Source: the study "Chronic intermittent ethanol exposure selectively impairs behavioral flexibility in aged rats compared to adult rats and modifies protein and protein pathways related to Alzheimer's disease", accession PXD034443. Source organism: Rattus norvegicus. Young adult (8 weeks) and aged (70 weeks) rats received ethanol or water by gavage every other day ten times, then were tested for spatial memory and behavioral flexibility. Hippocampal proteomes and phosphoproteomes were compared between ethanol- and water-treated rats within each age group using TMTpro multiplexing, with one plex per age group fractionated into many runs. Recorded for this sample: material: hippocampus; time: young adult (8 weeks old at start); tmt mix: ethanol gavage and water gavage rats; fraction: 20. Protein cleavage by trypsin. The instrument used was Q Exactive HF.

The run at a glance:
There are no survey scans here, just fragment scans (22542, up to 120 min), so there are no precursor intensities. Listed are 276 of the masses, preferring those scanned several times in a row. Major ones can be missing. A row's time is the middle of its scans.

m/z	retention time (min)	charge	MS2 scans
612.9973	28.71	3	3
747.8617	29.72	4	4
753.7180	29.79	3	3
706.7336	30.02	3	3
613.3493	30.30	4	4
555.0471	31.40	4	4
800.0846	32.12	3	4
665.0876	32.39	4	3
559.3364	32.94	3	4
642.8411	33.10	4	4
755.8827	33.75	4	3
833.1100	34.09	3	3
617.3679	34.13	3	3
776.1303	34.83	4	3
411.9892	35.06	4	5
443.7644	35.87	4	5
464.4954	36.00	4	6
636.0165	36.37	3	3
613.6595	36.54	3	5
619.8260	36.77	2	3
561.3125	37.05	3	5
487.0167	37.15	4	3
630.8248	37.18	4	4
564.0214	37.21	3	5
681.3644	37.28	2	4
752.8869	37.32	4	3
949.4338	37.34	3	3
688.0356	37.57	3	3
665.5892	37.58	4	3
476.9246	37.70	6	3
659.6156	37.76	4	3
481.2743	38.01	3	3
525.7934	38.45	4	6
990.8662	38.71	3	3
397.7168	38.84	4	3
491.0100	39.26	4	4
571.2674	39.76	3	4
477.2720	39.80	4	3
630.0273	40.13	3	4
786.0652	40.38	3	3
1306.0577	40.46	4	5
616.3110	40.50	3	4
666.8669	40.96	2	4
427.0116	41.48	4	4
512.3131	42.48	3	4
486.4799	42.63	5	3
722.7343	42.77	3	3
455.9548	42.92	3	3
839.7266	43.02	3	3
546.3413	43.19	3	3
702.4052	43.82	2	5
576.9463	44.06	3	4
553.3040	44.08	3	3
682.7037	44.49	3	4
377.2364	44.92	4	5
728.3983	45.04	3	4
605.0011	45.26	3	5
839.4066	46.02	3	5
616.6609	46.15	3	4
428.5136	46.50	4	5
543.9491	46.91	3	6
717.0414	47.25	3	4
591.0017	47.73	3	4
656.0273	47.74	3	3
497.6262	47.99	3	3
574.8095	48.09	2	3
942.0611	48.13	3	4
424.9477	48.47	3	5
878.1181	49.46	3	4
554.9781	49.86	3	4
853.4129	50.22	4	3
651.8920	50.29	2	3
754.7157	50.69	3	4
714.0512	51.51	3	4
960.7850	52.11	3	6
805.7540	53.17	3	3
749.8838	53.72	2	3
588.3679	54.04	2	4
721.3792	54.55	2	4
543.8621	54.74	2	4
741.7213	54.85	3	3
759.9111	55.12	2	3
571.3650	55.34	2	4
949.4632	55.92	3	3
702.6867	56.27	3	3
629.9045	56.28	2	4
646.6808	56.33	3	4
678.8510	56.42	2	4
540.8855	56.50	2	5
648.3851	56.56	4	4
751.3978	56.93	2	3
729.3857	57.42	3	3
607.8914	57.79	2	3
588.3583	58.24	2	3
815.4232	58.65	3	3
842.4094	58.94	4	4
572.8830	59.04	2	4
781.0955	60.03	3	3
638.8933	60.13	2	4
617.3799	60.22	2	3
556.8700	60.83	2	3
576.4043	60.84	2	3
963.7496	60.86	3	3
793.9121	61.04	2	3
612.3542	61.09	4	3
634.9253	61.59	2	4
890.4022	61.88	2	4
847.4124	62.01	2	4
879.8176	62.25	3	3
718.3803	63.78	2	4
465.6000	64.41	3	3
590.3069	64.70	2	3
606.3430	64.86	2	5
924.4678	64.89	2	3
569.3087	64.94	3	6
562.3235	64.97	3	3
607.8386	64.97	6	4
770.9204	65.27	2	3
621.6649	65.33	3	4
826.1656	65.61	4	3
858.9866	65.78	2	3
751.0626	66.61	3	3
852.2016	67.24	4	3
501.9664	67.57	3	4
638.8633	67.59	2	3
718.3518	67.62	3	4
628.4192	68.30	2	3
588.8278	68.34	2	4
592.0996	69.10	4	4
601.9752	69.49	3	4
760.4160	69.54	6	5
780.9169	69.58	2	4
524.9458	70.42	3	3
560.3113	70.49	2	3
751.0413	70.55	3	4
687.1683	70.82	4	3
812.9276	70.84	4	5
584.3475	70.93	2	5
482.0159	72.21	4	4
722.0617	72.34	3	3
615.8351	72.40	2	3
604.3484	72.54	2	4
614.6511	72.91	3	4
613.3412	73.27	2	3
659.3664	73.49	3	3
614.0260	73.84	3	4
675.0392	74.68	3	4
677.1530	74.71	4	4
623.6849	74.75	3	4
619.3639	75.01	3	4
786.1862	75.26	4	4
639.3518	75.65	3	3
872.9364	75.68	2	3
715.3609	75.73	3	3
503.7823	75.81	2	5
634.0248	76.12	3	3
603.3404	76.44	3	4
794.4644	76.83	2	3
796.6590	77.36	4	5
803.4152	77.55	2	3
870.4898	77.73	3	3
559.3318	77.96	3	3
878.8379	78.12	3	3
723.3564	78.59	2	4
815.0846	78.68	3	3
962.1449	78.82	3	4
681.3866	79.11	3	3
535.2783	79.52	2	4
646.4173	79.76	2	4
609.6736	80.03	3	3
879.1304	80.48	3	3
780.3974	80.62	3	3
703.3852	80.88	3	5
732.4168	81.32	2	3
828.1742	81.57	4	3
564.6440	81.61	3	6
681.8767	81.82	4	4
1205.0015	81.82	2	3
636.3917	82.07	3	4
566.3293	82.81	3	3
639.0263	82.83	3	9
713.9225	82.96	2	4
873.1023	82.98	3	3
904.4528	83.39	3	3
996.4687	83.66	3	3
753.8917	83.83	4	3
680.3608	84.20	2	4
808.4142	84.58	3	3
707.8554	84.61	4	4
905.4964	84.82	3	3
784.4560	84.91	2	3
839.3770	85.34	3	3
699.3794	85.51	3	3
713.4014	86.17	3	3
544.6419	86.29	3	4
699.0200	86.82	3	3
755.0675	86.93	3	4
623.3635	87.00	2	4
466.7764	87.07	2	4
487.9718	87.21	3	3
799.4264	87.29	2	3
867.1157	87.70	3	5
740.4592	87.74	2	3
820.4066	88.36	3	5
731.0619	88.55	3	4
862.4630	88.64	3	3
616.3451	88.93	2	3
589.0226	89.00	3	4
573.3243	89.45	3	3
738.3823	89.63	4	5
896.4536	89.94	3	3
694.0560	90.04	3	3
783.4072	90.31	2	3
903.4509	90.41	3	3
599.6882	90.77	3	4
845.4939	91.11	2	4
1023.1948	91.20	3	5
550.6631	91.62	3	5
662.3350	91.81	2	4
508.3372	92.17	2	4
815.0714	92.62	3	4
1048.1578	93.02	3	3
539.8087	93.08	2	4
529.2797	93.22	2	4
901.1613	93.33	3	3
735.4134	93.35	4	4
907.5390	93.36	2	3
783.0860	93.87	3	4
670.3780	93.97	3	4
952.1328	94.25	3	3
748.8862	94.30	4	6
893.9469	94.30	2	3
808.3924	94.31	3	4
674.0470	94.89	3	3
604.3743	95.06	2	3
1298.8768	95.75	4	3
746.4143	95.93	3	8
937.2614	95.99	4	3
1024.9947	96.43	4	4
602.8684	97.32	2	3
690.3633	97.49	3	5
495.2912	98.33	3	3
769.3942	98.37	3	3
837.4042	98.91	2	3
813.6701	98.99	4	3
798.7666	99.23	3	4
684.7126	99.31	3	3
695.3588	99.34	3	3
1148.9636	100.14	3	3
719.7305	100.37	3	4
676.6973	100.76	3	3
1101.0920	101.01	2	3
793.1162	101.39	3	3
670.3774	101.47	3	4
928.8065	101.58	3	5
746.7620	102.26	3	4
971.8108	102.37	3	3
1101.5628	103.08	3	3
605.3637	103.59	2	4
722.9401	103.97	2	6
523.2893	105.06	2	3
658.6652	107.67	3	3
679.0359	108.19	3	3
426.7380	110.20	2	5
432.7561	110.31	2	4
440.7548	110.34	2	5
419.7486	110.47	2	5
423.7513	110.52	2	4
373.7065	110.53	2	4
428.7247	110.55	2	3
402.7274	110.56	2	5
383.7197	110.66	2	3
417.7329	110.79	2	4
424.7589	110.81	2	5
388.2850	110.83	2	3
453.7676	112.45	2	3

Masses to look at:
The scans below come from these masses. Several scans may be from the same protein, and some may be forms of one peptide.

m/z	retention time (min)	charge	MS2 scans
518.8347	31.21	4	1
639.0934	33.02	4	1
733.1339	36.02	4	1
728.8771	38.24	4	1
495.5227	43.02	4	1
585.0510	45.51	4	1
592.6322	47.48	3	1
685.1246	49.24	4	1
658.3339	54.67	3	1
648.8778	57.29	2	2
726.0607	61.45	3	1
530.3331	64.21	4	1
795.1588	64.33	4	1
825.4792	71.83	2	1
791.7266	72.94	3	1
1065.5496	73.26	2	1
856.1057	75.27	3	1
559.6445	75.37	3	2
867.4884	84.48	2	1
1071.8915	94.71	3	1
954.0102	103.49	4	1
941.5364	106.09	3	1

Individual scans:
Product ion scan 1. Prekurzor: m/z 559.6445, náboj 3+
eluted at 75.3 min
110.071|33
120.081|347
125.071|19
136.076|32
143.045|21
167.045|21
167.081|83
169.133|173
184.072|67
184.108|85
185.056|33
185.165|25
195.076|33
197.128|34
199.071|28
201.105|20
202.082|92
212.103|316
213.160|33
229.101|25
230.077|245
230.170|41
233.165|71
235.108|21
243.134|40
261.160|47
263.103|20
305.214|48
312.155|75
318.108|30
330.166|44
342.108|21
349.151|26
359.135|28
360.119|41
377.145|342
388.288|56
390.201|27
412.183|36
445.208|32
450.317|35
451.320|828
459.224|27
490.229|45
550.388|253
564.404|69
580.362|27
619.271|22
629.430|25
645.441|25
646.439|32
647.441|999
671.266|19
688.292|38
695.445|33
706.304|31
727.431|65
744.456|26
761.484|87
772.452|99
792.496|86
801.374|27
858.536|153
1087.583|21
Candidates:
1. NDFIESLPNPVK[TMTpro]	99%
Protein: Nucleosome assembly protein 1-like 5 (Nap1l5, Q5PPG6)
Fragment annotation: y(3) at 647.44; y(1) at 451.32; imm(F) at 120.08; b(3) at 377.15; internal PN at 212.10; y(2) at 550.39; b(2) at 230.08; internal PV-CO at 169.13; y(5) at 858.54; a(2) at 202.08; y(4) at 761.48; internal PN-CO at 184.11; internal IES-H2O at 312.16; internal FI-CO at 233.17; tag ion at 305.21; internal FI at 261.16; b(4) at 490.23; internal IES at 330.17; b(3)-NH3 at 360.12; internal IE at 243.13; b(6)-H2O at 688.29; internal PV at 197.13; b(6) at 706.30; b(3)-H2O at 359.14; internal FIE at 390.20; b(7)-H2O at 801.37; y(4)-NH3 at 744.46; a(3) at 349.15; y(3)-H2O at 629.43; b(5) at 619.27; internal DF-CO at 235.11; internal DF at 263.10

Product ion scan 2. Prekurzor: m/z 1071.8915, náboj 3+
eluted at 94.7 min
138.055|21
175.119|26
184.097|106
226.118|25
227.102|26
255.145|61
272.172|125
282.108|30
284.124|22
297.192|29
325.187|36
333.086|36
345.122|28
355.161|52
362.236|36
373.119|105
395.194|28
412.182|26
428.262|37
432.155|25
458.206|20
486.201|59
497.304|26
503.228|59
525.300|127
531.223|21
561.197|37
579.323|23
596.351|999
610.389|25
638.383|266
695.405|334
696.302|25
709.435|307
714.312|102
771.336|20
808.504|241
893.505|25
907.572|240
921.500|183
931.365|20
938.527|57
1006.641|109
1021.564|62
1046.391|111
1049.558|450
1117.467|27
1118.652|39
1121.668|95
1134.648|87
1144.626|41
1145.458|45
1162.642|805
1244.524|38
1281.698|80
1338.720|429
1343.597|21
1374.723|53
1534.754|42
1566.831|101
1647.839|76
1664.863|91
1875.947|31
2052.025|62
Candidates:
1. [TMTpro]-GYLGPEQLPDC[Carbamidomethyl]LK[Succinyl]GC[Carbamidomethyl]DVVVIPAGVPR	90%
Protein: Malate dehydrogenase, mitochondrial (Mdh2, P04636)
Fragment annotation: y(6) at 596.35; b(8) at 1162.64; b(7) at 1049.56; y(13) at 1338.72; b(4) at 695.41; y(7) at 709.44; b(3) at 638.38; y(8) at 808.50; y(9) at 907.57; b(6) at 921.50; b(2) at 525.30; y(2) at 272.17; y(10) at 1006.64; internal PDC[Carbamidomethyl] at 373.12; internal PDC[Carbamidomethyl]LK[Succinyl] at 714.31; y(14) at 1566.83; y(11) at 1121.67; a(8) at 1134.65; y(12) at 1281.70; b(12) at 1647.84; a(7) at 1021.56; y(18) at 2052.03; y(2)-NH3 at 255.15; internal LPDC[Carbamidomethyl] at 486.20; b(10) at 1374.72; internal PEQ at 355.16; b(11) at 1534.75; b(8)-H2O at 1144.63; internal K[Succinyl]GC[Carbamidomethyl]D at 561.20; y(4) at 428.26; internal GC[Carbamidomethyl]D at 333.09; b(1) at 362.24; internal PAGV at 325.19; b(13) at 1875.95; a(2) at 497.30; internal GPEQ at 412.18; y(1) at 175.12; internal PE at 227.10; internal PAG at 226.12; a(3) at 610.39; internal GC[Carbamidomethyl]DV at 432.16; a(6) at 893.51; y(6)-NH3 at 579.32; internal GPE at 284.12; internal PDC[Carbamidomethyl]LK[Succinyl]G at 771.34

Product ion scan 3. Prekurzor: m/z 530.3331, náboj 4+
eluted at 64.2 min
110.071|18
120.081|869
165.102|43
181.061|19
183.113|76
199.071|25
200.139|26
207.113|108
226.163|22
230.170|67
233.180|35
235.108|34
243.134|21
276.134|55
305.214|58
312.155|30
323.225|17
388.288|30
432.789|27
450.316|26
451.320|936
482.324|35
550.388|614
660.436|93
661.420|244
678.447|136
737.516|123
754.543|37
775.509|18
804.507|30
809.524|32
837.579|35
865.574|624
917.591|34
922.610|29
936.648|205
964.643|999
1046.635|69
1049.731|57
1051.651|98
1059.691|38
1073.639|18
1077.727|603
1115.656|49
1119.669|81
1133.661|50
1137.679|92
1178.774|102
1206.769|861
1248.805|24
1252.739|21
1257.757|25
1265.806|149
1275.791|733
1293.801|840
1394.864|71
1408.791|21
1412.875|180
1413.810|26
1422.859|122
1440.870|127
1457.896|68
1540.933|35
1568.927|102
Candidates:
1. [TMTpro]-K[TMTpro]QVLESFQVK[TMTpro]	99%
Protein: CD9 antigen (Cd9, P40241)
Fragment annotation: b(3) at 964.64; y(1) at 451.32; imm(F) at 120.08; b(5) at 1206.77; b(6) at 1293.80; b(6)-H2O at 1275.79; b(2) at 865.57; y(2) at 550.39; b(4) at 1077.73; y(3)-NH3 at 661.42; a(3) at 936.65; a(7) at 1412.88; a(6) at 1265.81; y(3) at 678.45; b(7) at 1440.87; b(1) at 737.52; b(7)-H2O at 1422.86; internal SF-CO at 207.11; a(5) at 1178.77; b(8) at 1568.93; y(3)-H2O at 660.44; tag ion at 305.21; a(4) at 1049.73; internal FQ at 276.13; a(8) at 1540.93; a(2) at 837.58; internal SF at 235.11; y(1)^2 at 226.16; internal LE at 243.13

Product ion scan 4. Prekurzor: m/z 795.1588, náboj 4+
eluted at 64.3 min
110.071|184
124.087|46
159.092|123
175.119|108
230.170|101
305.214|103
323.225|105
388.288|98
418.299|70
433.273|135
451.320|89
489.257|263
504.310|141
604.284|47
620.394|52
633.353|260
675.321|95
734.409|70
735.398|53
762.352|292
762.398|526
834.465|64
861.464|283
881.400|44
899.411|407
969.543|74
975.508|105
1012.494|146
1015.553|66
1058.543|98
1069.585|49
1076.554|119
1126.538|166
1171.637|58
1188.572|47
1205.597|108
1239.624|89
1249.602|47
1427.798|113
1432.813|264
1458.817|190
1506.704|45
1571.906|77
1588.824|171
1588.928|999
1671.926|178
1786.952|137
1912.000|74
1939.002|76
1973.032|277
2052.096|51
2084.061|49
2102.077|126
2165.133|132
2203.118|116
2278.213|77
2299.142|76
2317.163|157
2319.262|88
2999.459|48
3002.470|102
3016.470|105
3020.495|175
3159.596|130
Candidates:
1. [TMTpro]-QAEEVNTEWDK[TMTpro]LNLHSADWQR	99%
Protein: Dystrophin (Dmd, P11530)
Fragment annotation: b(4) at 762.40; y(7) at 899.41; y(6) at 762.35; b(5) at 861.46; y(13) at 1973.03; y(3) at 489.26; b(3) at 633.35; imm(H) at 110.07; y(11) at 1671.93; y(9) at 1126.54; y(16) at 2317.16; y(8) at 1012.49; b(2) at 504.31; y(12) at 1786.95; b(1) at 433.27; y(14) at 2102.08; imm(W) at 159.09; b(7) at 1076.55; y(15) at 2203.12; b(8) at 1205.60; y(1) at 175.12; b(6) at 975.51; tag ion at 305.21; b(7)-H2O at 1058.54; y(5) at 675.32; y(10) at 1239.62; y(16)-H2O at 2299.14; b(11) at 1939.00; b(12) at 2052.10; y(14)-H2O at 2084.06; b(8)-NH3 at 1188.57; y(4) at 604.28; b(10) at 1506.70; y(7)-H2O at 881.40

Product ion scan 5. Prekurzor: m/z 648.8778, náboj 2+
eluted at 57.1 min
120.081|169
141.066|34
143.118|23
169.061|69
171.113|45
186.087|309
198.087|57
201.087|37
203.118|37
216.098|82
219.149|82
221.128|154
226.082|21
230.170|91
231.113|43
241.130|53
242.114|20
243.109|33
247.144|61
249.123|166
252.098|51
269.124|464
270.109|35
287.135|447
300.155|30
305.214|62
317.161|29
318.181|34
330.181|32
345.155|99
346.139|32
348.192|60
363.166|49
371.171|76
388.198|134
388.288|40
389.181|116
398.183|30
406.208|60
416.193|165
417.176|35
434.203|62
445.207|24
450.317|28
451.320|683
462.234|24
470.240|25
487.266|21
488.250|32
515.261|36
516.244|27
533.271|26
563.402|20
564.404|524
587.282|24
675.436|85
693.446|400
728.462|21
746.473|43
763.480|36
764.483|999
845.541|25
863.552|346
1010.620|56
Candidates:
1. ANTFVAELK[TMTpro]	99%
Protein: Malate dehydrogenase, mitochondrial (Mdh2, P04636)
Fragment annotation: y(4) at 764.48; y(1) at 451.32; y(2) at 564.40; b(3)-H2O at 269.12; b(3) at 287.14; y(3) at 693.45; y(5) at 863.55; b(2) at 186.09; imm(F) at 120.08; internal TF at 249.12; b(4)-H2O at 416.19; internal TF-CO at 221.13; internal NTF-H2O at 345.16; y(3)-H2O at 675.44; internal NT at 216.10; internal FV-CO at 219.15; b(2)-NH3 at 169.06; b(4) at 434.20; tag ion at 305.21; internal FV at 247.14; internal TFV at 348.19; a(4) at 406.21; internal NT-H2O at 198.09; y(6) at 1010.62; internal NTF at 363.17; internal VA at 171.11; y(4)-H2O at 746.47; internal TF-H2O at 231.11; internal AE at 201.09; b(5)-H2O at 515.26; b(3)-NH3 at 270.11; b(4)-NH3 at 417.18; internal FVA at 318.18; internal TFV-H2O at 330.18; internal VAE at 300.16; b(5)-NH3 at 516.24; b(5) at 533.27; y(5)-H2O at 845.54; b(6)-NH3 at 587.28; internal NTFV at 462.23; internal VA-CO at 143.12

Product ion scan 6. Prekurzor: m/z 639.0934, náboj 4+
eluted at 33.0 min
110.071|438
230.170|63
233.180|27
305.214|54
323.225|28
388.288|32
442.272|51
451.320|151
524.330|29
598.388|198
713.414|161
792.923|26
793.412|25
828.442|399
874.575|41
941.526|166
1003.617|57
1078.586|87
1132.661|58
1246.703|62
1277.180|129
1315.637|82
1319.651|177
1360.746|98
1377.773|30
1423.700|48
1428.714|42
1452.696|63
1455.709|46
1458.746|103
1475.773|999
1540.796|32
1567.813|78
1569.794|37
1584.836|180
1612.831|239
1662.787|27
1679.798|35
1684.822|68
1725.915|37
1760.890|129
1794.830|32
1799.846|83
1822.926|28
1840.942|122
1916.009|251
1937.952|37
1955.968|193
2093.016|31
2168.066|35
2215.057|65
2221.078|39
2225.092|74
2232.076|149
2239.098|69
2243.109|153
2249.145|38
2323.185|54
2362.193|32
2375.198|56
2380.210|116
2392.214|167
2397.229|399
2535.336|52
Candidates:
1. [TMTpro]-HK[TMTpro]EENNDHLDDFK[TMTpro]	99%
Protein: Ubiquitin carboxyl-terminal hydrolase 8 (Usp8, D3ZN39)
Fragment annotation: b(7) at 1475.77; imm(H) at 110.07; y(4) at 828.44; b(8) at 1612.83; y(2) at 598.39; b(11) at 1955.97; a(8) at 1584.84; y(5) at 941.53; y(3) at 713.41; y(1) at 451.32; parent^2 at 1277.18; b(10) at 1840.94; b(7)-NH3 at 1458.75; b(6) at 1360.75; y(6) at 1078.59; b(5) at 1246.70; b(4) at 1132.66; b(3) at 1003.62; tag ion at 305.21; b(1) at 442.27; b(2) at 874.58; b(11)-H2O at 1937.95; b(9) at 1725.92; b(10)-H2O at 1822.93

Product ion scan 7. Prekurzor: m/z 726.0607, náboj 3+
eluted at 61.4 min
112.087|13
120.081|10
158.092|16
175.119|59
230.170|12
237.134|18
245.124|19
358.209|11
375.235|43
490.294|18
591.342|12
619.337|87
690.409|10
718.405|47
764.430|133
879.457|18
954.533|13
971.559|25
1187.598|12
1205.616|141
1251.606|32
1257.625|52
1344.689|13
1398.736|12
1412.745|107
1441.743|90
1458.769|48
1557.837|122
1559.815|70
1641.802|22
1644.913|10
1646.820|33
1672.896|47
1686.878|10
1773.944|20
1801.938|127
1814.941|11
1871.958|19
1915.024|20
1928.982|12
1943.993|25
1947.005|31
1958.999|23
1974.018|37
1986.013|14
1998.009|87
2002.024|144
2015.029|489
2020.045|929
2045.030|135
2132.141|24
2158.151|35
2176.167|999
Candidates:
1. [TMTpro]-GQEVPRPQTDFLELSR	99%
Protein: P2X purinoceptor 7 (P2rx7, Q64663)
Fragment annotation: parent at 2176.17; y(10) at 1205.62; y(6) at 764.43; b(13) at 1801.94; y(13) at 1557.84; b(10) at 1412.75; y(12)-NH3 at 1441.74; b(3) at 619.34; b(11) at 1559.82; y(1) at 175.12; y(12) at 1458.77; b(4) at 718.41; b(12) at 1672.90; y(3) at 375.24; b(6) at 971.56; b(14) at 1915.02; a(13) at 1773.94; y(2)-NH3 at 245.12; b(2) at 490.29; y(7) at 879.46; y(1)-NH3 at 158.09; b(6)-NH3 at 954.53; y(11)-NH3 at 1344.69; imm(R-NH3) at 112.09; a(3) at 591.34; y(10)-H2O at 1187.60; y(15) at 1814.94; y(3)-NH3 at 358.21; a(4) at 690.41; imm(F) at 120.08; y(14) at 1686.88

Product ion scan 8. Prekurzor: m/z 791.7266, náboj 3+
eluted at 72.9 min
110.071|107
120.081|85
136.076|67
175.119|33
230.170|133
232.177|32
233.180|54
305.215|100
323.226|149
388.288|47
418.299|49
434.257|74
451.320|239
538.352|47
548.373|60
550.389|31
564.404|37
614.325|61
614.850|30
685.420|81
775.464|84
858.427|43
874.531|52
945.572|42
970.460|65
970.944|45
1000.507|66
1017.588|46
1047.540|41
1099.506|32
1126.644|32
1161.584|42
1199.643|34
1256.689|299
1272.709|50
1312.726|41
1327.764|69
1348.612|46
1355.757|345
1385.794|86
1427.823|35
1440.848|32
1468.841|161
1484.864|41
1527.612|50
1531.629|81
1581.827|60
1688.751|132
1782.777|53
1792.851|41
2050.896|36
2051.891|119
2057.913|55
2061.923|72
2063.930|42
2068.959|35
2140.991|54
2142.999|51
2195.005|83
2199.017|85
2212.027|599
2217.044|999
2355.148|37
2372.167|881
Candidates:
1. [TMTpro]-EFGATEC[Carbamidomethyl]INPQDFSK[TMTpro] + a sodium ion in place of a proton (+21.982 Da) (site open)	40%
2. something unlisted	60%
Protein: Alcohol dehydrogenase class-3 (Adh5, P12711), if the peptide is right
Fragment annotation: y(1) at 451.32; b(12) at 1688.75; tag ion at 305.22; imm(F) at 120.08; y(3) at 685.42; b(1) at 434.26; y(14)^2 at 970.46; y(2) at 538.35; y(7) at 1161.58; y(13) at 1792.85; y(6) at 1047.54; b(7) at 1099.51

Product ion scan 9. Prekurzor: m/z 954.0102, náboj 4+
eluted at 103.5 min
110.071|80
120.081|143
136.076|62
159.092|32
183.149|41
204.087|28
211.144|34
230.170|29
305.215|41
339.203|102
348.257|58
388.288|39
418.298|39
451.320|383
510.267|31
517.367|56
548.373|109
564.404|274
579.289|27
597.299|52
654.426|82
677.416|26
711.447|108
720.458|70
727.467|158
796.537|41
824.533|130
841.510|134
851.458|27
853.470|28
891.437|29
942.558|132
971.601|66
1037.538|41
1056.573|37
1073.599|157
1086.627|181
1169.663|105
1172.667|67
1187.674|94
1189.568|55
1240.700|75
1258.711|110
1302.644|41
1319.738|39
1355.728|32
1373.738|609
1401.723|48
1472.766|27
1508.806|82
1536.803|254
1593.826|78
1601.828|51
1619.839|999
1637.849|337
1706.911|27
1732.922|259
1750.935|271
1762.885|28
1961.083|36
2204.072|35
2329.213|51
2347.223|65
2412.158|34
Candidates:
1. [TMTpro]-LVHGIFDTADYTLPLQGNSFFVMTNYLK[TMTpro]	99%
Protein: P2X purinoceptor 7 (P2rx7, Q64663)
Fragment annotation: b(12)-H2O at 1619.84; b(10) at 1373.74; y(1) at 451.32; b(12) at 1637.85; y(2) at 564.40; b(13) at 1750.94; b(13)-H2O at 1732.92; b(11) at 1536.80; b(7) at 1086.63; y(3) at 727.47; y(6) at 1073.60; imm(F) at 120.08; y(4) at 841.51; y(5) at 942.56; b(5) at 824.53; b(9) at 1258.71; b(4) at 711.45; b(8)-H2O at 1169.66; internal PLQ at 339.20; b(8) at 1187.67; b(3) at 654.43; a(11) at 1508.81; imm(H) at 110.07; b(9)-H2O at 1240.70; y(7) at 1172.67; b(6) at 971.60; b(19) at 2347.22; imm(Y) at 136.08; b(2) at 517.37; internal PLQGNS at 597.30; b(19)-H2O at 2329.21; a(5) at 796.54; internal LP-CO at 183.15; tag ion at 305.22; y(8) at 1319.74; b(1) at 418.30; y(6)-NH3 at 1056.57; b(15) at 1961.08; internal LP at 211.14; b(10)-H2O at 1355.73; internal PLQGN at 510.27

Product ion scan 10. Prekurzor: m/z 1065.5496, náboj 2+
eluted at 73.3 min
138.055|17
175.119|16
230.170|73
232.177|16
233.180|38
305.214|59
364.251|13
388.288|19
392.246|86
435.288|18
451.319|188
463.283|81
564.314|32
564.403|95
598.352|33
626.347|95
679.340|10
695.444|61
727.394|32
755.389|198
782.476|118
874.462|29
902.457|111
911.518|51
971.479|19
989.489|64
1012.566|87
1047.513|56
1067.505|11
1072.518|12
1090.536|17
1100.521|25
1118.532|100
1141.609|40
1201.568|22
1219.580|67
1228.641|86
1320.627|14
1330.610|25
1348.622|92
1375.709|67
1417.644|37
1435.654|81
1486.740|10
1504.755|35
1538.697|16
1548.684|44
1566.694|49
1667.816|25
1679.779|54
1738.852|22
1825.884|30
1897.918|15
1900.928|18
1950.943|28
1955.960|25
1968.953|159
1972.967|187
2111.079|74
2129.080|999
Candidates:
1. [TMTpro]-SAYEFSETESMLK[TMTpro]	99%
Protein: Leukotriene A-4 hydrolase (Lta4h, P30349)
Fragment annotation: b(4) at 755.39; y(1) at 451.32; y(4) at 782.48; b(5) at 902.46; b(7) at 1118.53; y(2) at 564.40; b(3) at 626.35; b(9) at 1348.62; y(6) at 1012.57; b(1) at 392.25; y(8) at 1228.64; b(2) at 463.28; b(10) at 1435.65; b(8) at 1219.58; y(9) at 1375.71; b(6) at 989.49; y(3) at 695.44; tag ion at 305.21; b(12) at 1679.78; y(5) at 911.52; b(11) at 1566.69; b(11)-H2O at 1548.68; y(7) at 1141.61; b(10)-H2O at 1417.64; y(10) at 1504.76; a(3) at 598.35; a(4) at 727.39; a(5) at 874.46; b(7)-H2O at 1100.52; b(9)-H2O at 1330.61; y(11) at 1667.82; b(8)-H2O at 1201.57; y(12) at 1738.85; b(6)-H2O at 971.48; a(2) at 435.29; a(7) at 1090.54; a(11) at 1538.70; a(9) at 1320.63; a(1) at 364.25; y(10)-H2O at 1486.74

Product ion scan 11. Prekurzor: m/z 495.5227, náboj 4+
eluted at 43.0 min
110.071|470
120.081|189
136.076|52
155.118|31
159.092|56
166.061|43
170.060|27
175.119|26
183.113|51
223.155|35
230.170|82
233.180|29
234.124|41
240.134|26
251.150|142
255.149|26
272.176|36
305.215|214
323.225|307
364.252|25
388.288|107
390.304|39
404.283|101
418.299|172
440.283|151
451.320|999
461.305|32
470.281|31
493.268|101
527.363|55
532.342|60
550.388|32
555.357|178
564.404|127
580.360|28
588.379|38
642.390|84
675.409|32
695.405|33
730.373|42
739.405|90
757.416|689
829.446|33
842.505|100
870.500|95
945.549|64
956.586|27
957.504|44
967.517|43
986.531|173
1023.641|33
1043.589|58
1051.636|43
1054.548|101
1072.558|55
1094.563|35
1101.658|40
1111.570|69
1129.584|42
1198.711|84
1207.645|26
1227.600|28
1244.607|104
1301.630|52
Candidates:
1. [TMTpro]-LHSDIDSGDGNIK[TMTpro]	99%
Protein: Cadherin 11 (Cdh11, F1MAH6)
Fragment annotation: y(1) at 451.32; b(4) at 757.42; imm(H) at 110.07; tag ion at 305.22; b(2) at 555.36; b(1) at 418.30; y(2) at 564.40; b(9) at 1244.61; b(6)^2 at 493.27; b(7)-H2O at 1054.55; a(5) at 842.51; b(5) at 870.50; b(4)-H2O at 739.41; b(3) at 642.39; b(8)-H2O at 1111.57; a(2) at 527.36; b(7) at 1072.56; b(10) at 1301.63; b(6)-H2O at 967.52; b(8) at 1129.58; a(1) at 390.30

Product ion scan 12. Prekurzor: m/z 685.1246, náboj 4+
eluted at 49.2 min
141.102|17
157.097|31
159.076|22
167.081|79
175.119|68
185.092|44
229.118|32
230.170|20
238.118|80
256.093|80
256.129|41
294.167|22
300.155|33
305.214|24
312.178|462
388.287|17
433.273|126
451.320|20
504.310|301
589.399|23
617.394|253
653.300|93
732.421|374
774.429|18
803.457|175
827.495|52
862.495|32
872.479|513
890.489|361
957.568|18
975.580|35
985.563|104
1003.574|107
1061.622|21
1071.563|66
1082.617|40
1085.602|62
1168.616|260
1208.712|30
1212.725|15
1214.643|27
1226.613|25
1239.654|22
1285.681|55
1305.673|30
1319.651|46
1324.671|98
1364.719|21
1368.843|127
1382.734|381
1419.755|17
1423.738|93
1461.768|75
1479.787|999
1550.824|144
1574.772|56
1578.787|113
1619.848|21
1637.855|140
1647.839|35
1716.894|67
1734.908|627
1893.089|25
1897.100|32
Candidates:
1. [TMTpro]-QALDASLPSAPPAEK[TMTpro]PEDHR	99%
Protein: Mitochondrial potassium channel ATP-binding subunit (Abcb8, Q5RKI8)
Fragment annotation: y(10) at 1479.79; y(13) at 1734.91; b(6)-H2O at 872.48; y(2) at 312.18; y(9) at 1382.73; b(4) at 732.42; b(6) at 890.49; b(2) at 504.31; b(3) at 617.39; b(5) at 803.46; y(11) at 1550.82; y(12) at 1637.86; b(1) at 433.27; b(7) at 1003.57; b(7)-H2O at 985.56; y(5) at 653.30; internal PSA-H2O at 238.12; internal PS-H2O at 167.08; y(10)-H2O at 1461.77; y(1) at 175.12; y(13)-H2O at 1716.89; y(6) at 1085.60; y(8) at 1285.68; internal PPAEK[TMTpro] at 827.50; internal PS at 185.09; internal PSA at 256.13; b(8)-H2O at 1082.62; a(7) at 975.58; internal ALD at 300.16; internal LD at 229.12; a(6) at 862.50; internal PS-CO at 157.10; y(7) at 1214.64; tag ion at 305.21; a(3) at 589.40; internal AS at 159.08; y(2)-H2O at 294.17; y(12)-H2O at 1619.85; y(9)-H2O at 1364.72; internal K[TMTpro]PED at 774.43

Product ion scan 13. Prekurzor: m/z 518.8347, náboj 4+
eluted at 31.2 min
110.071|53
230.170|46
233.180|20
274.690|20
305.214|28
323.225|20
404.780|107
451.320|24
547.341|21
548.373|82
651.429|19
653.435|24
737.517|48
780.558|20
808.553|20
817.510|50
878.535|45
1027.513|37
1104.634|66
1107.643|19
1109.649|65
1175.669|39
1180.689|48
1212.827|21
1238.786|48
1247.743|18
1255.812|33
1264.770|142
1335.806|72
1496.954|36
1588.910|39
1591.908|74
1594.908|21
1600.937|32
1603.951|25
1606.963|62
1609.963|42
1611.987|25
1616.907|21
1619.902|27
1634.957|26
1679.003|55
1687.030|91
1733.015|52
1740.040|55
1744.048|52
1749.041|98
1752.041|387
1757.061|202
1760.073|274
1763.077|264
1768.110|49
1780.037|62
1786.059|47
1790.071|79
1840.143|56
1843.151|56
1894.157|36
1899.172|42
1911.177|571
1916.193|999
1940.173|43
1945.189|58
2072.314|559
Candidates:
1. [TMTpro]-K[TMTpro]APPPRPTAPK[TMTpro]	70%
2. something unlisted	30%
Protein: Tyrosine-protein phosphatase non-receptor type 23 (Ptpn23, O88902), if the peptide is right
Fragment annotation: parent at 2072.31; y(9) at 1264.77; b(2)^2 at 404.78; y(2) at 548.37; y(10) at 1335.81; y(5) at 817.51; b(1) at 737.52; b(6)-NH3 at 1238.79; b(6) at 1255.81; tag ion at 305.21; y(1) at 451.32; b(2) at 808.55; a(2) at 780.56; y(2)^2 at 274.69; y(9)-NH3 at 1247.74

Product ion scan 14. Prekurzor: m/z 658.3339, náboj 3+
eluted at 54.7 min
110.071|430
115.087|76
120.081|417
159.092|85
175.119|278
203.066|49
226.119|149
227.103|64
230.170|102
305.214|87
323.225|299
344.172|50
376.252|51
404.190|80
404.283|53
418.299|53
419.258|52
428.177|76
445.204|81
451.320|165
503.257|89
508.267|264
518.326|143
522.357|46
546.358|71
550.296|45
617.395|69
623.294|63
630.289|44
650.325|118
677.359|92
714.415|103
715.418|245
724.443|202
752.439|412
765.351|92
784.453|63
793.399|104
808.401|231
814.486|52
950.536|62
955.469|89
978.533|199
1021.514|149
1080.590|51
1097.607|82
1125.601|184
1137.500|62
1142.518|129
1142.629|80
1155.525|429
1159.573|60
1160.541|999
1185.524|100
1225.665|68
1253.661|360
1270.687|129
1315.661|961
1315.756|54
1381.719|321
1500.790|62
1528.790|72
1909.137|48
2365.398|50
Candidates:
1. [TMTpro]-VNPHPEFQQFPQNS	95%
Protein: Proton-coupled folate transporter (Slc46a1, Q5EBA8)
Fragment annotation: imm(H) at 110.07; imm(F) at 120.08; b(4) at 752.44; b(8) at 1253.66; b(9) at 1381.72; a(4) at 724.44; b(6) at 978.53; b(7) at 1125.60; b(2) at 518.33; tag ion at 305.21; a(7) at 1097.61; y(4) at 445.20; internal FQQ at 404.19; y(4)-NH3 at 428.18; b(10) at 1528.79; a(8) at 1225.67; a(6) at 950.54; a(10) at 1500.79; b(1) at 404.28; y(2)-NH3 at 203.07; internal PEFQQ at 630.29

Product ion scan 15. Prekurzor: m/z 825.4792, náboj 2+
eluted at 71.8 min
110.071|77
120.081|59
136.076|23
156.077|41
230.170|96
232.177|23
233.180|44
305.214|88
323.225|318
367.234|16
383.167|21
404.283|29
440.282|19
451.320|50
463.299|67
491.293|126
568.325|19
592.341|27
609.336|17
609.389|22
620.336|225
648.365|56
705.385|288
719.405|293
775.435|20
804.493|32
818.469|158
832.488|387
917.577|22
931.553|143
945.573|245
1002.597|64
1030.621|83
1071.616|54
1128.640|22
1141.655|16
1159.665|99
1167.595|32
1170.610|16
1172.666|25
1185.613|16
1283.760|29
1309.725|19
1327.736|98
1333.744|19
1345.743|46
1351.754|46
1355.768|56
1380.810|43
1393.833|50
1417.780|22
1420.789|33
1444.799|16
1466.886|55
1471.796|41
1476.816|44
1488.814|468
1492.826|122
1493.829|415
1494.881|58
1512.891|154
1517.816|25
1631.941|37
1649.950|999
Candidates: not identified

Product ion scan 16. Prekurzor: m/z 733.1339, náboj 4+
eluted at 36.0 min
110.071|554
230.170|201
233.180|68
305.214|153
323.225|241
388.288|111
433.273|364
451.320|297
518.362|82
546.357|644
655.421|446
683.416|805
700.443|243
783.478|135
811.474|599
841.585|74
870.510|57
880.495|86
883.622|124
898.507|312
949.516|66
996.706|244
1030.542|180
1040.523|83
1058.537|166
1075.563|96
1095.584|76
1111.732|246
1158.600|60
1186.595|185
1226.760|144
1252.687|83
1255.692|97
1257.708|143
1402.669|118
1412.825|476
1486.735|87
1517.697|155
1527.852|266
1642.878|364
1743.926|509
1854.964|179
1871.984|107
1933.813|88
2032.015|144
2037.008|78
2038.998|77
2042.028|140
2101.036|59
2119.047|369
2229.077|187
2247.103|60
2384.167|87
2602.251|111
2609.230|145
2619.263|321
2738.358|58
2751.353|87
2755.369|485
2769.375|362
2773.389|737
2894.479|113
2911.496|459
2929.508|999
Candidates:
1. [TMTpro]-QLHQSC[Carbamidomethyl]QTDDGEDDLK[TMTpro]K[TMTpro]	99%
Protein: COP9 signalosome complex subunit 2 (Cops2, P61203)
Fragment annotation: parent at 2929.51; b(3) at 683.42; b(2) at 546.36; b(4) at 811.47; imm(H) at 110.07; y(10) at 1743.93; y(7) at 1412.83; a(3) at 655.42; y(13) at 2119.05; y(9) at 1642.88; b(1) at 433.27; b(5) at 898.51; y(1) at 451.32; y(8) at 1527.85; y(4) at 1111.73; y(3) at 996.71; y(14)-H2O at 2229.08; b(7) at 1186.60; a(6) at 1030.54; y(11)-NH3 at 1854.96; b(6) at 1058.54; b(10) at 1517.70; tag ion at 305.21; y(5) at 1226.76; y(12) at 2032.02; a(4) at 783.48; y(2) at 883.62; b(9) at 1402.67; y(11) at 1871.98; b(14) at 1933.81; y(15) at 2384.17; b(5)-H2O at 880.50; b(6)-H2O at 1040.52; a(2) at 518.36; a(7) at 1158.60; y(14) at 2247.10; y(13)-H2O at 2101.04; a(5) at 870.51

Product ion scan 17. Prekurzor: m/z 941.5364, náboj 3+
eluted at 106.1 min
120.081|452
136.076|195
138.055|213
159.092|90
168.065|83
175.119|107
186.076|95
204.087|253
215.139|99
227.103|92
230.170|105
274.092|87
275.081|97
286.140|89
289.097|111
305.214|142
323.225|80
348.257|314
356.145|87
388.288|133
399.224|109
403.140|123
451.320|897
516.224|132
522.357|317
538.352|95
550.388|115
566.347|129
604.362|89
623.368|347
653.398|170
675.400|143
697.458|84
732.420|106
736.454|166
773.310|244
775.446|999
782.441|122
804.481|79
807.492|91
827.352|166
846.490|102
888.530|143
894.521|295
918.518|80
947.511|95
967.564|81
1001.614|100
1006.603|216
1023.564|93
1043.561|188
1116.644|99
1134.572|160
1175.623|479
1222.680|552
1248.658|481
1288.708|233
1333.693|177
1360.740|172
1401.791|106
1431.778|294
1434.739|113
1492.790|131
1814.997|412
Candidates:
1. [TMTpro]-EGISINC[Carbamidomethyl]GLLALGNVISALGDK[TMTpro]	90%
Protein: Kinesin-like protein KIF21A (Kif21a, D3ZCG2)
Fragment annotation: y(1) at 451.32; b(9) at 1248.66; y(3) at 623.37; y(6) at 894.52; y(4) at 736.45; tag ion at 305.21; y(2) at 566.35; y(5) at 807.49; b(3) at 604.36; internal LGD at 286.14; b(6) at 918.52; b(5) at 804.48

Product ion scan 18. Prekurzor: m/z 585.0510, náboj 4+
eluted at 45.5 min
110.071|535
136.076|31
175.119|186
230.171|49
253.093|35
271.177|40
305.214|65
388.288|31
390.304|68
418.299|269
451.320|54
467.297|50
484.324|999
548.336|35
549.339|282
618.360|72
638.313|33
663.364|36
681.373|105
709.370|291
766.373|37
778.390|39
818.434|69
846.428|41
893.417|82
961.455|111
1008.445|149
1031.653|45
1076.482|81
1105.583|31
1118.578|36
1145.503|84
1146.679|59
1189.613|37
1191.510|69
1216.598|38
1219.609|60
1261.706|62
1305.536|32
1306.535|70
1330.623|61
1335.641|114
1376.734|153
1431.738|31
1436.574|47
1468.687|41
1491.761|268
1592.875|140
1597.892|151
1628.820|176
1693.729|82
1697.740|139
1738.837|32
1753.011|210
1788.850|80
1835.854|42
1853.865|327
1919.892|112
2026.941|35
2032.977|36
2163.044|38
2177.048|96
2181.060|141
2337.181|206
Candidates:
1. [TMTpro]-IMC[Carbamidomethyl]HDDDDK[TMTpro]DPVLR	99%
Protein: DENN domain-containing protein 5A (Dennd5a, G3V7Q0)
Fragment annotation: y(4) at 484.32; imm(H) at 110.07; b(10) at 1853.87; b(3) at 709.37; b(2) at 549.34; b(1) at 418.30; y(10) at 1491.76; parent at 2337.18; y(1) at 175.12; y(11) at 1628.82; y(9) at 1376.73; y(13) at 1919.89; b(5) at 961.46; a(3) at 681.37; b(6) at 1076.48; y(12) at 1788.85; b(8) at 1306.54; a(4) at 818.43; b(7) at 1191.51; a(1) at 390.30; tag ion at 305.21; y(8) at 1261.71; y(7) at 1146.68; y(4)-NH3 at 467.30; y(6) at 1031.65; b(10)-H2O at 1835.85; b(4) at 846.43; y(2)-NH3 at 271.18; internal DDDK[TMTpro] at 778.39; b(12)-NH3 at 2032.98; internal DDK[TMTpro] at 663.36; internal DK[TMTpro] at 548.34; internal HD at 253.09; b(9) at 1738.84

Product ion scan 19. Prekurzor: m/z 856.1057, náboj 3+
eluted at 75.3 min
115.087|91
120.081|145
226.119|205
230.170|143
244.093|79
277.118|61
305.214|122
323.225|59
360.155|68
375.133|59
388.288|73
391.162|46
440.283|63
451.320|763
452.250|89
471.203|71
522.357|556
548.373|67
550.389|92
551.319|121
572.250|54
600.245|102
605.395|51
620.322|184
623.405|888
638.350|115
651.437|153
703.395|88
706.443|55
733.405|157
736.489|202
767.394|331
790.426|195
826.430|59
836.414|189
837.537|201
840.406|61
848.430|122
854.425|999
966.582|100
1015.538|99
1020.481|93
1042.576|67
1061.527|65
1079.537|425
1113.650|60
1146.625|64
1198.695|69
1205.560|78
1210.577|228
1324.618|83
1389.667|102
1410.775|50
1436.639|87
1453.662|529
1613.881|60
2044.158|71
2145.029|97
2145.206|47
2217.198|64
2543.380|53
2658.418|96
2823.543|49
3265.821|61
Candidates:
1. [TMTpro]-M[Oxidation]VSESPQMNEFETLTAK[TMTpro]	99%
Protein: Kinesin-like protein KIF21A (Kif21a, D3ZCG2)
Fragment annotation: b(5) at 854.43; y(3) at 623.41; y(1) at 451.32; y(2) at 522.36; b(10) at 1453.66; b(7) at 1079.54; b(4) at 767.39; b(8) at 1210.58; internal PQ at 226.12; y(4) at 736.49; y(5) at 837.54; b(5)-CH4SO at 790.43; b(5)-H2O at 836.41; imm(F) at 120.08; y(12)-NH3^2 at 848.43; tag ion at 305.21; b(2) at 551.32; b(3) at 638.35; internal PQMNE at 600.25; b(10)-CH4SO at 1389.67; y(6) at 966.58; b(7)-CH4SO at 1015.54; b(1) at 452.25; b(4)-CH4SO at 703.40; b(10)-NH3 at 1436.64; b(9) at 1324.62; internal NE at 244.09; internal PQMN at 471.20; b(7)-H2O at 1061.53; internal EF at 277.12; y(7) at 1113.65; a(5) at 826.43; internal MNE at 375.13; y(3)-H2O at 605.40; internal NEF at 391.16

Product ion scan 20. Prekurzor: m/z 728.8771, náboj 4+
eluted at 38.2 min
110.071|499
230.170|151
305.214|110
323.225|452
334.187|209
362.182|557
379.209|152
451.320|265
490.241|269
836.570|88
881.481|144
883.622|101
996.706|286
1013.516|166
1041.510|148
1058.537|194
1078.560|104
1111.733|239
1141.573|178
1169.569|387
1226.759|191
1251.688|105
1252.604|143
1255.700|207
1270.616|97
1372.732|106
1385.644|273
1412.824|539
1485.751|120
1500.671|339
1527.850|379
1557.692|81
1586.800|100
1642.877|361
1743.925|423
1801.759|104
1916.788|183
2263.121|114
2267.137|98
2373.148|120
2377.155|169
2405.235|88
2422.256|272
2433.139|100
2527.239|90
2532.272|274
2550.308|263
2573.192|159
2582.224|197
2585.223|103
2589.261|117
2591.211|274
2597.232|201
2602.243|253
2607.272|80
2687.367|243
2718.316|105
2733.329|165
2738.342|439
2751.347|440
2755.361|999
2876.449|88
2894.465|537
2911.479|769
Candidates:
1. [TMTpro]-QLHQSC[Carbamidomethyl]Q[Ammonia-loss]TDDGEDDLK[TMTpro]K[TMTpro]	35%
2. [TMTpro]-Q[Ammonia-loss]LHQSC[Carbamidomethyl]QTDDGEDDLK[TMTpro]K[TMTpro]	20%
3. [TMTpro]-QLHQ[Ammonia-loss]SC[Carbamidomethyl]QTDDGEDDLK[TMTpro]K[TMTpro]	20%
4. something unlisted	25%
Protein: COP9 signalosome complex subunit 2 (Cops2, P61203), if the peptide is right
Fragment annotation, assuming the first: y(7) at 1412.82; imm(H) at 110.07; y(10) at 1743.93; b(7) at 1169.57; y(8) at 1527.85; y(9) at 1642.88; b(10) at 1500.67; y(3) at 996.71; b(9) at 1385.64; y(1) at 451.32; y(4) at 1111.73; b(6) at 1058.54; y(5) at 1226.76; b(14) at 1916.79; a(7) at 1141.57; internal LHQ at 379.21; b(6)-NH3 at 1041.51; b(5)-NH3 at 881.48; b(8)-H2O at 1252.60; tag ion at 305.21; b(13) at 1801.76; y(2) at 883.62; b(8) at 1270.62; b(11) at 1557.69

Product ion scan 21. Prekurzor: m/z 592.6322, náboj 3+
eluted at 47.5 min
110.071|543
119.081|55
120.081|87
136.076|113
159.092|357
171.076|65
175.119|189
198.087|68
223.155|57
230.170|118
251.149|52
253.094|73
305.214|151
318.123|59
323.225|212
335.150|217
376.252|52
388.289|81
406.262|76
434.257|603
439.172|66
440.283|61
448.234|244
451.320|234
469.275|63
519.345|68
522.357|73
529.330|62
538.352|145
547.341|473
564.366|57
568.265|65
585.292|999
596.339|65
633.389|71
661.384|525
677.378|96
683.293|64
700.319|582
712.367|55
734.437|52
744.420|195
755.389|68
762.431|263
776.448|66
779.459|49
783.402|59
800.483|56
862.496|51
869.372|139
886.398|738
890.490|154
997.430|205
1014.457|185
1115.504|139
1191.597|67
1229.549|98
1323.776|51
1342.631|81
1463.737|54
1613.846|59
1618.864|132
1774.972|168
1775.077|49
Candidates:
1. [TMTpro]-ELNTQWDHIC[Carbamidomethyl]R	99%
Protein: Dystrophin (Dmd, P11530)
Fragment annotation: y(4) at 585.29; y(6) at 886.40; b(1) at 434.26; y(5) at 700.32; imm(H) at 110.07; b(3) at 661.38; b(2) at 547.34; imm(W) at 159.09; b(4) at 762.43; y(3) at 448.23; y(2) at 335.15; y(7)-NH3 at 997.43; b(4)-H2O at 744.42; y(1) at 175.12; y(7) at 1014.46; b(5) at 890.49; tag ion at 305.21; y(8) at 1115.50; y(6)-NH3 at 869.37; y(9) at 1229.55; y(10) at 1342.63; a(1) at 406.26; internal DH at 253.09; a(3) at 633.39; a(2) at 519.35; b(7) at 1191.60; internal WDH at 439.17; y(4)-NH3 at 568.27; y(5)-NH3 at 683.29; b(2)-H2O at 529.33; y(2)-NH3 at 318.12; internal HI-CO at 223.16; b(9)-H2O^2 at 712.37; internal HI at 251.15; a(4) at 734.44; a(5) at 862.50

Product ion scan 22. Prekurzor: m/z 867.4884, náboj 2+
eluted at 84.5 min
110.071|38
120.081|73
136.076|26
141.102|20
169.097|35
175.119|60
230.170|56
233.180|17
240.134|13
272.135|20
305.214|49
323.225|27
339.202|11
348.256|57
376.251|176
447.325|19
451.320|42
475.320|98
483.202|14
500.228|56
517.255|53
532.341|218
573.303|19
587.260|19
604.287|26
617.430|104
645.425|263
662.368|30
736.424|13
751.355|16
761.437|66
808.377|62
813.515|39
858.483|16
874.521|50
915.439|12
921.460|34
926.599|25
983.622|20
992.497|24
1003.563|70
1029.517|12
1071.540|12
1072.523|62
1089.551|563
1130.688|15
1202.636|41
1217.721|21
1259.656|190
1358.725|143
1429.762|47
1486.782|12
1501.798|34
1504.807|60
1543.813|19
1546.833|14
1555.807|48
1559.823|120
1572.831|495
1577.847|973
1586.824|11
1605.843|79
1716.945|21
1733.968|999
Candidates:
1. [TMTpro]-AVGIPALGFSPMNR	99%
Protein: Aminoacylase-1A (Acy1a, Q6AYS7) (or a close relative)
Fragment annotation: parent at 1733.97; y(10) at 1089.55; b(4) at 645.43; b(3) at 532.34; y(12) at 1259.66; b(1) at 376.25; y(13) at 1358.73; a(4) at 617.43; b(2) at 475.32; imm(F) at 120.08; y(10)-NH3 at 1072.52; y(7) at 808.38; y(1) at 175.12; a(1) at 348.26; y(4)-NH3 at 500.23; y(4) at 517.26; tag ion at 305.21; y(11) at 1202.64; b(6) at 813.52; y(8) at 921.46; y(5) at 604.29; b(7) at 926.60; y(9) at 992.50; b(10) at 1217.72; y(2)-NH3 at 272.14; b(8) at 983.62; y(5)-NH3 at 587.26; internal PALGFS at 573.30; a(2) at 447.33; parent-H2O^2 at 858.48; y(6) at 751.36; b(9) at 1130.69; y(10)-H2O at 1071.54; internal GIPA at 339.20

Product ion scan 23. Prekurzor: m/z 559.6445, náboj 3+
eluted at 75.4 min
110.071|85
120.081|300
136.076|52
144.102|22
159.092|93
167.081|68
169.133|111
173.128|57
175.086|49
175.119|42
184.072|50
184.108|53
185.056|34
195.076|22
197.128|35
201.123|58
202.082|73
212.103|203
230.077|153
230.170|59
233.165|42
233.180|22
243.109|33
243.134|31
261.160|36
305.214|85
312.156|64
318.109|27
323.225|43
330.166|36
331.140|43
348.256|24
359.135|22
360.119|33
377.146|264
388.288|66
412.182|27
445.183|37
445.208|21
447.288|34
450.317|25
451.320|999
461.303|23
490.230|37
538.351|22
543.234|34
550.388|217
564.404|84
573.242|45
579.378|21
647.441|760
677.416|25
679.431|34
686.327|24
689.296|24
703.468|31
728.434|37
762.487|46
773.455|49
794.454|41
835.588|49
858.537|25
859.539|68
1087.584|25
Same precursor as scan 1 and at about the same time. Recurring here: scan 1's b(2), b(3), b(4), y(1), y(2), y(3) and y(5).
Candidates:
1. NDFIESLPNPVK[TMTpro]	99%
Protein: Nucleosome assembly protein 1-like 5 (Nap1l5, Q5PPG6)
Fragment annotation: y(1) at 451.32; y(3) at 647.44; imm(F) at 120.08; b(3) at 377.15; y(2) at 550.39; internal PN at 212.10; b(2) at 230.08; internal PV-CO at 169.13; tag ion at 305.21; a(2) at 202.08; internal IES-H2O at 312.16; internal SL at 201.12; internal SL-CO at 173.13; internal PN-CO at 184.11; internal FI-CO at 233.17; b(4) at 490.23; internal FI at 261.16; internal IES at 330.17; internal PV at 197.13; b(3)-NH3 at 360.12; internal IE at 243.13; y(5) at 858.54; b(3)-H2O at 359.14

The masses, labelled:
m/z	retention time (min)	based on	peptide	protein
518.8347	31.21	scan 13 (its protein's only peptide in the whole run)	[TMTpro]-K[TMTpro]APPPRPTAPK[TMTpro] (uncertain)	Ptpn23, if the peptide is right (rests on one peptide)
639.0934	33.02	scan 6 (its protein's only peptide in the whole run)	[TMTpro]-HK[TMTpro]EENNDHLDDFK[TMTpro]	Usp8 (rests on one peptide)
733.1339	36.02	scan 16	[TMTpro]-QLHQSC[Carbamidomethyl]QTDDGEDDLK[TMTpro]K[TMTpro]	Cops2
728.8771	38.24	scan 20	[TMTpro]-QLHQSC[Carbamidomethyl]Q[Ammonia-loss]TDDGEDDLK[TMTpro]K[TMTpro] (only a guess)	Cops2, if the peptide is right
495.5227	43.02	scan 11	[TMTpro]-LHSDIDSGDGNIK[TMTpro]	Cdh11
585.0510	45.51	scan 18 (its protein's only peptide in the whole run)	[TMTpro]-IMC[Carbamidomethyl]HDDDDK[TMTpro]DPVLR	Dennd5a (rests on one peptide)
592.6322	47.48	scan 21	[TMTpro]-ELNTQWDHIC[Carbamidomethyl]R	Dmd
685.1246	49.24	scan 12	[TMTpro]-QALDASLPSAPPAEK[TMTpro]PEDHR	Abcb8
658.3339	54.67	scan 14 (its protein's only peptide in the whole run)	[TMTpro]-VNPHPEFQQFPQNS	Slc46a1 (rests on one peptide)
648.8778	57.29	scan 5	ANTFVAELK[TMTpro]	Mdh2
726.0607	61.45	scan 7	[TMTpro]-GQEVPRPQTDFLELSR	P2rx7
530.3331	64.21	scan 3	[TMTpro]-K[TMTpro]QVLESFQVK[TMTpro]	Cd9
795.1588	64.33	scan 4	[TMTpro]-QAEEVNTEWDK[TMTpro]LNLHSADWQR	Dmd
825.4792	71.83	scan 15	unlabelled	-
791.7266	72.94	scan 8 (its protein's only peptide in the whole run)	[TMTpro]-EFGATEC[Carbamidomethyl]INPQDFSK[TMTpro] with a sodium ion in place of a proton (+21.982 Da); the site is not settled (only a guess)	Adh5, if the peptide is right (rests on one peptide)
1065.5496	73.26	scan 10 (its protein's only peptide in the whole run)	[TMTpro]-SAYEFSETESMLK[TMTpro]	Lta4h (rests on one peptide)
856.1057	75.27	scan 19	[TMTpro]-M[Oxidation]VSESPQMNEFETLTAK[TMTpro]	Kif21a
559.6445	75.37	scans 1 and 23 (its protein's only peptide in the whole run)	NDFIESLPNPVK[TMTpro]	Nap1l5 (rests on one peptide)
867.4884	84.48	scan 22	[TMTpro]-AVGIPALGFSPMNR	Acy1a (or a close relative)
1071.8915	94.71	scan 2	[TMTpro]-GYLGPEQLPDC[Carbamidomethyl]LK[Succinyl]GC[Carbamidomethyl]DVVVIPAGVPR	Mdh2
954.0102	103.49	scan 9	[TMTpro]-LVHGIFDTADYTLPLQGNSFFVMTNYLK[TMTpro]	P2rx7
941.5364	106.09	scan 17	[TMTpro]-EGISINC[Carbamidomethyl]GLLALGNVISALGDK[TMTpro]	Kif21a

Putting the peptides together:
- Scans 2 and 5: 2 peptides of Malate dehydrogenase, mitochondrial (Mdh2, P04636). These scans cover residues 79-104 and 177-185 of its 338 residues.
- Scans 4 and 21: 2 peptides of Dystrophin (Dmd, P11530). These scans cover residues 1134-1144 and 2899-2919 of its 3677 residues.
- Scans 7 and 9: 2 peptides of P2X purinoceptor 7 (P2rx7, Q64663). These scans cover residues 83-110 and 426-441 of its 595 residues.
- Scans 17 and 19: 2 peptides of Kinesin-like protein KIF21A (Kif21a, D3ZCG2). These scans cover residues 253-269 and 293-314 of its 1672 residues.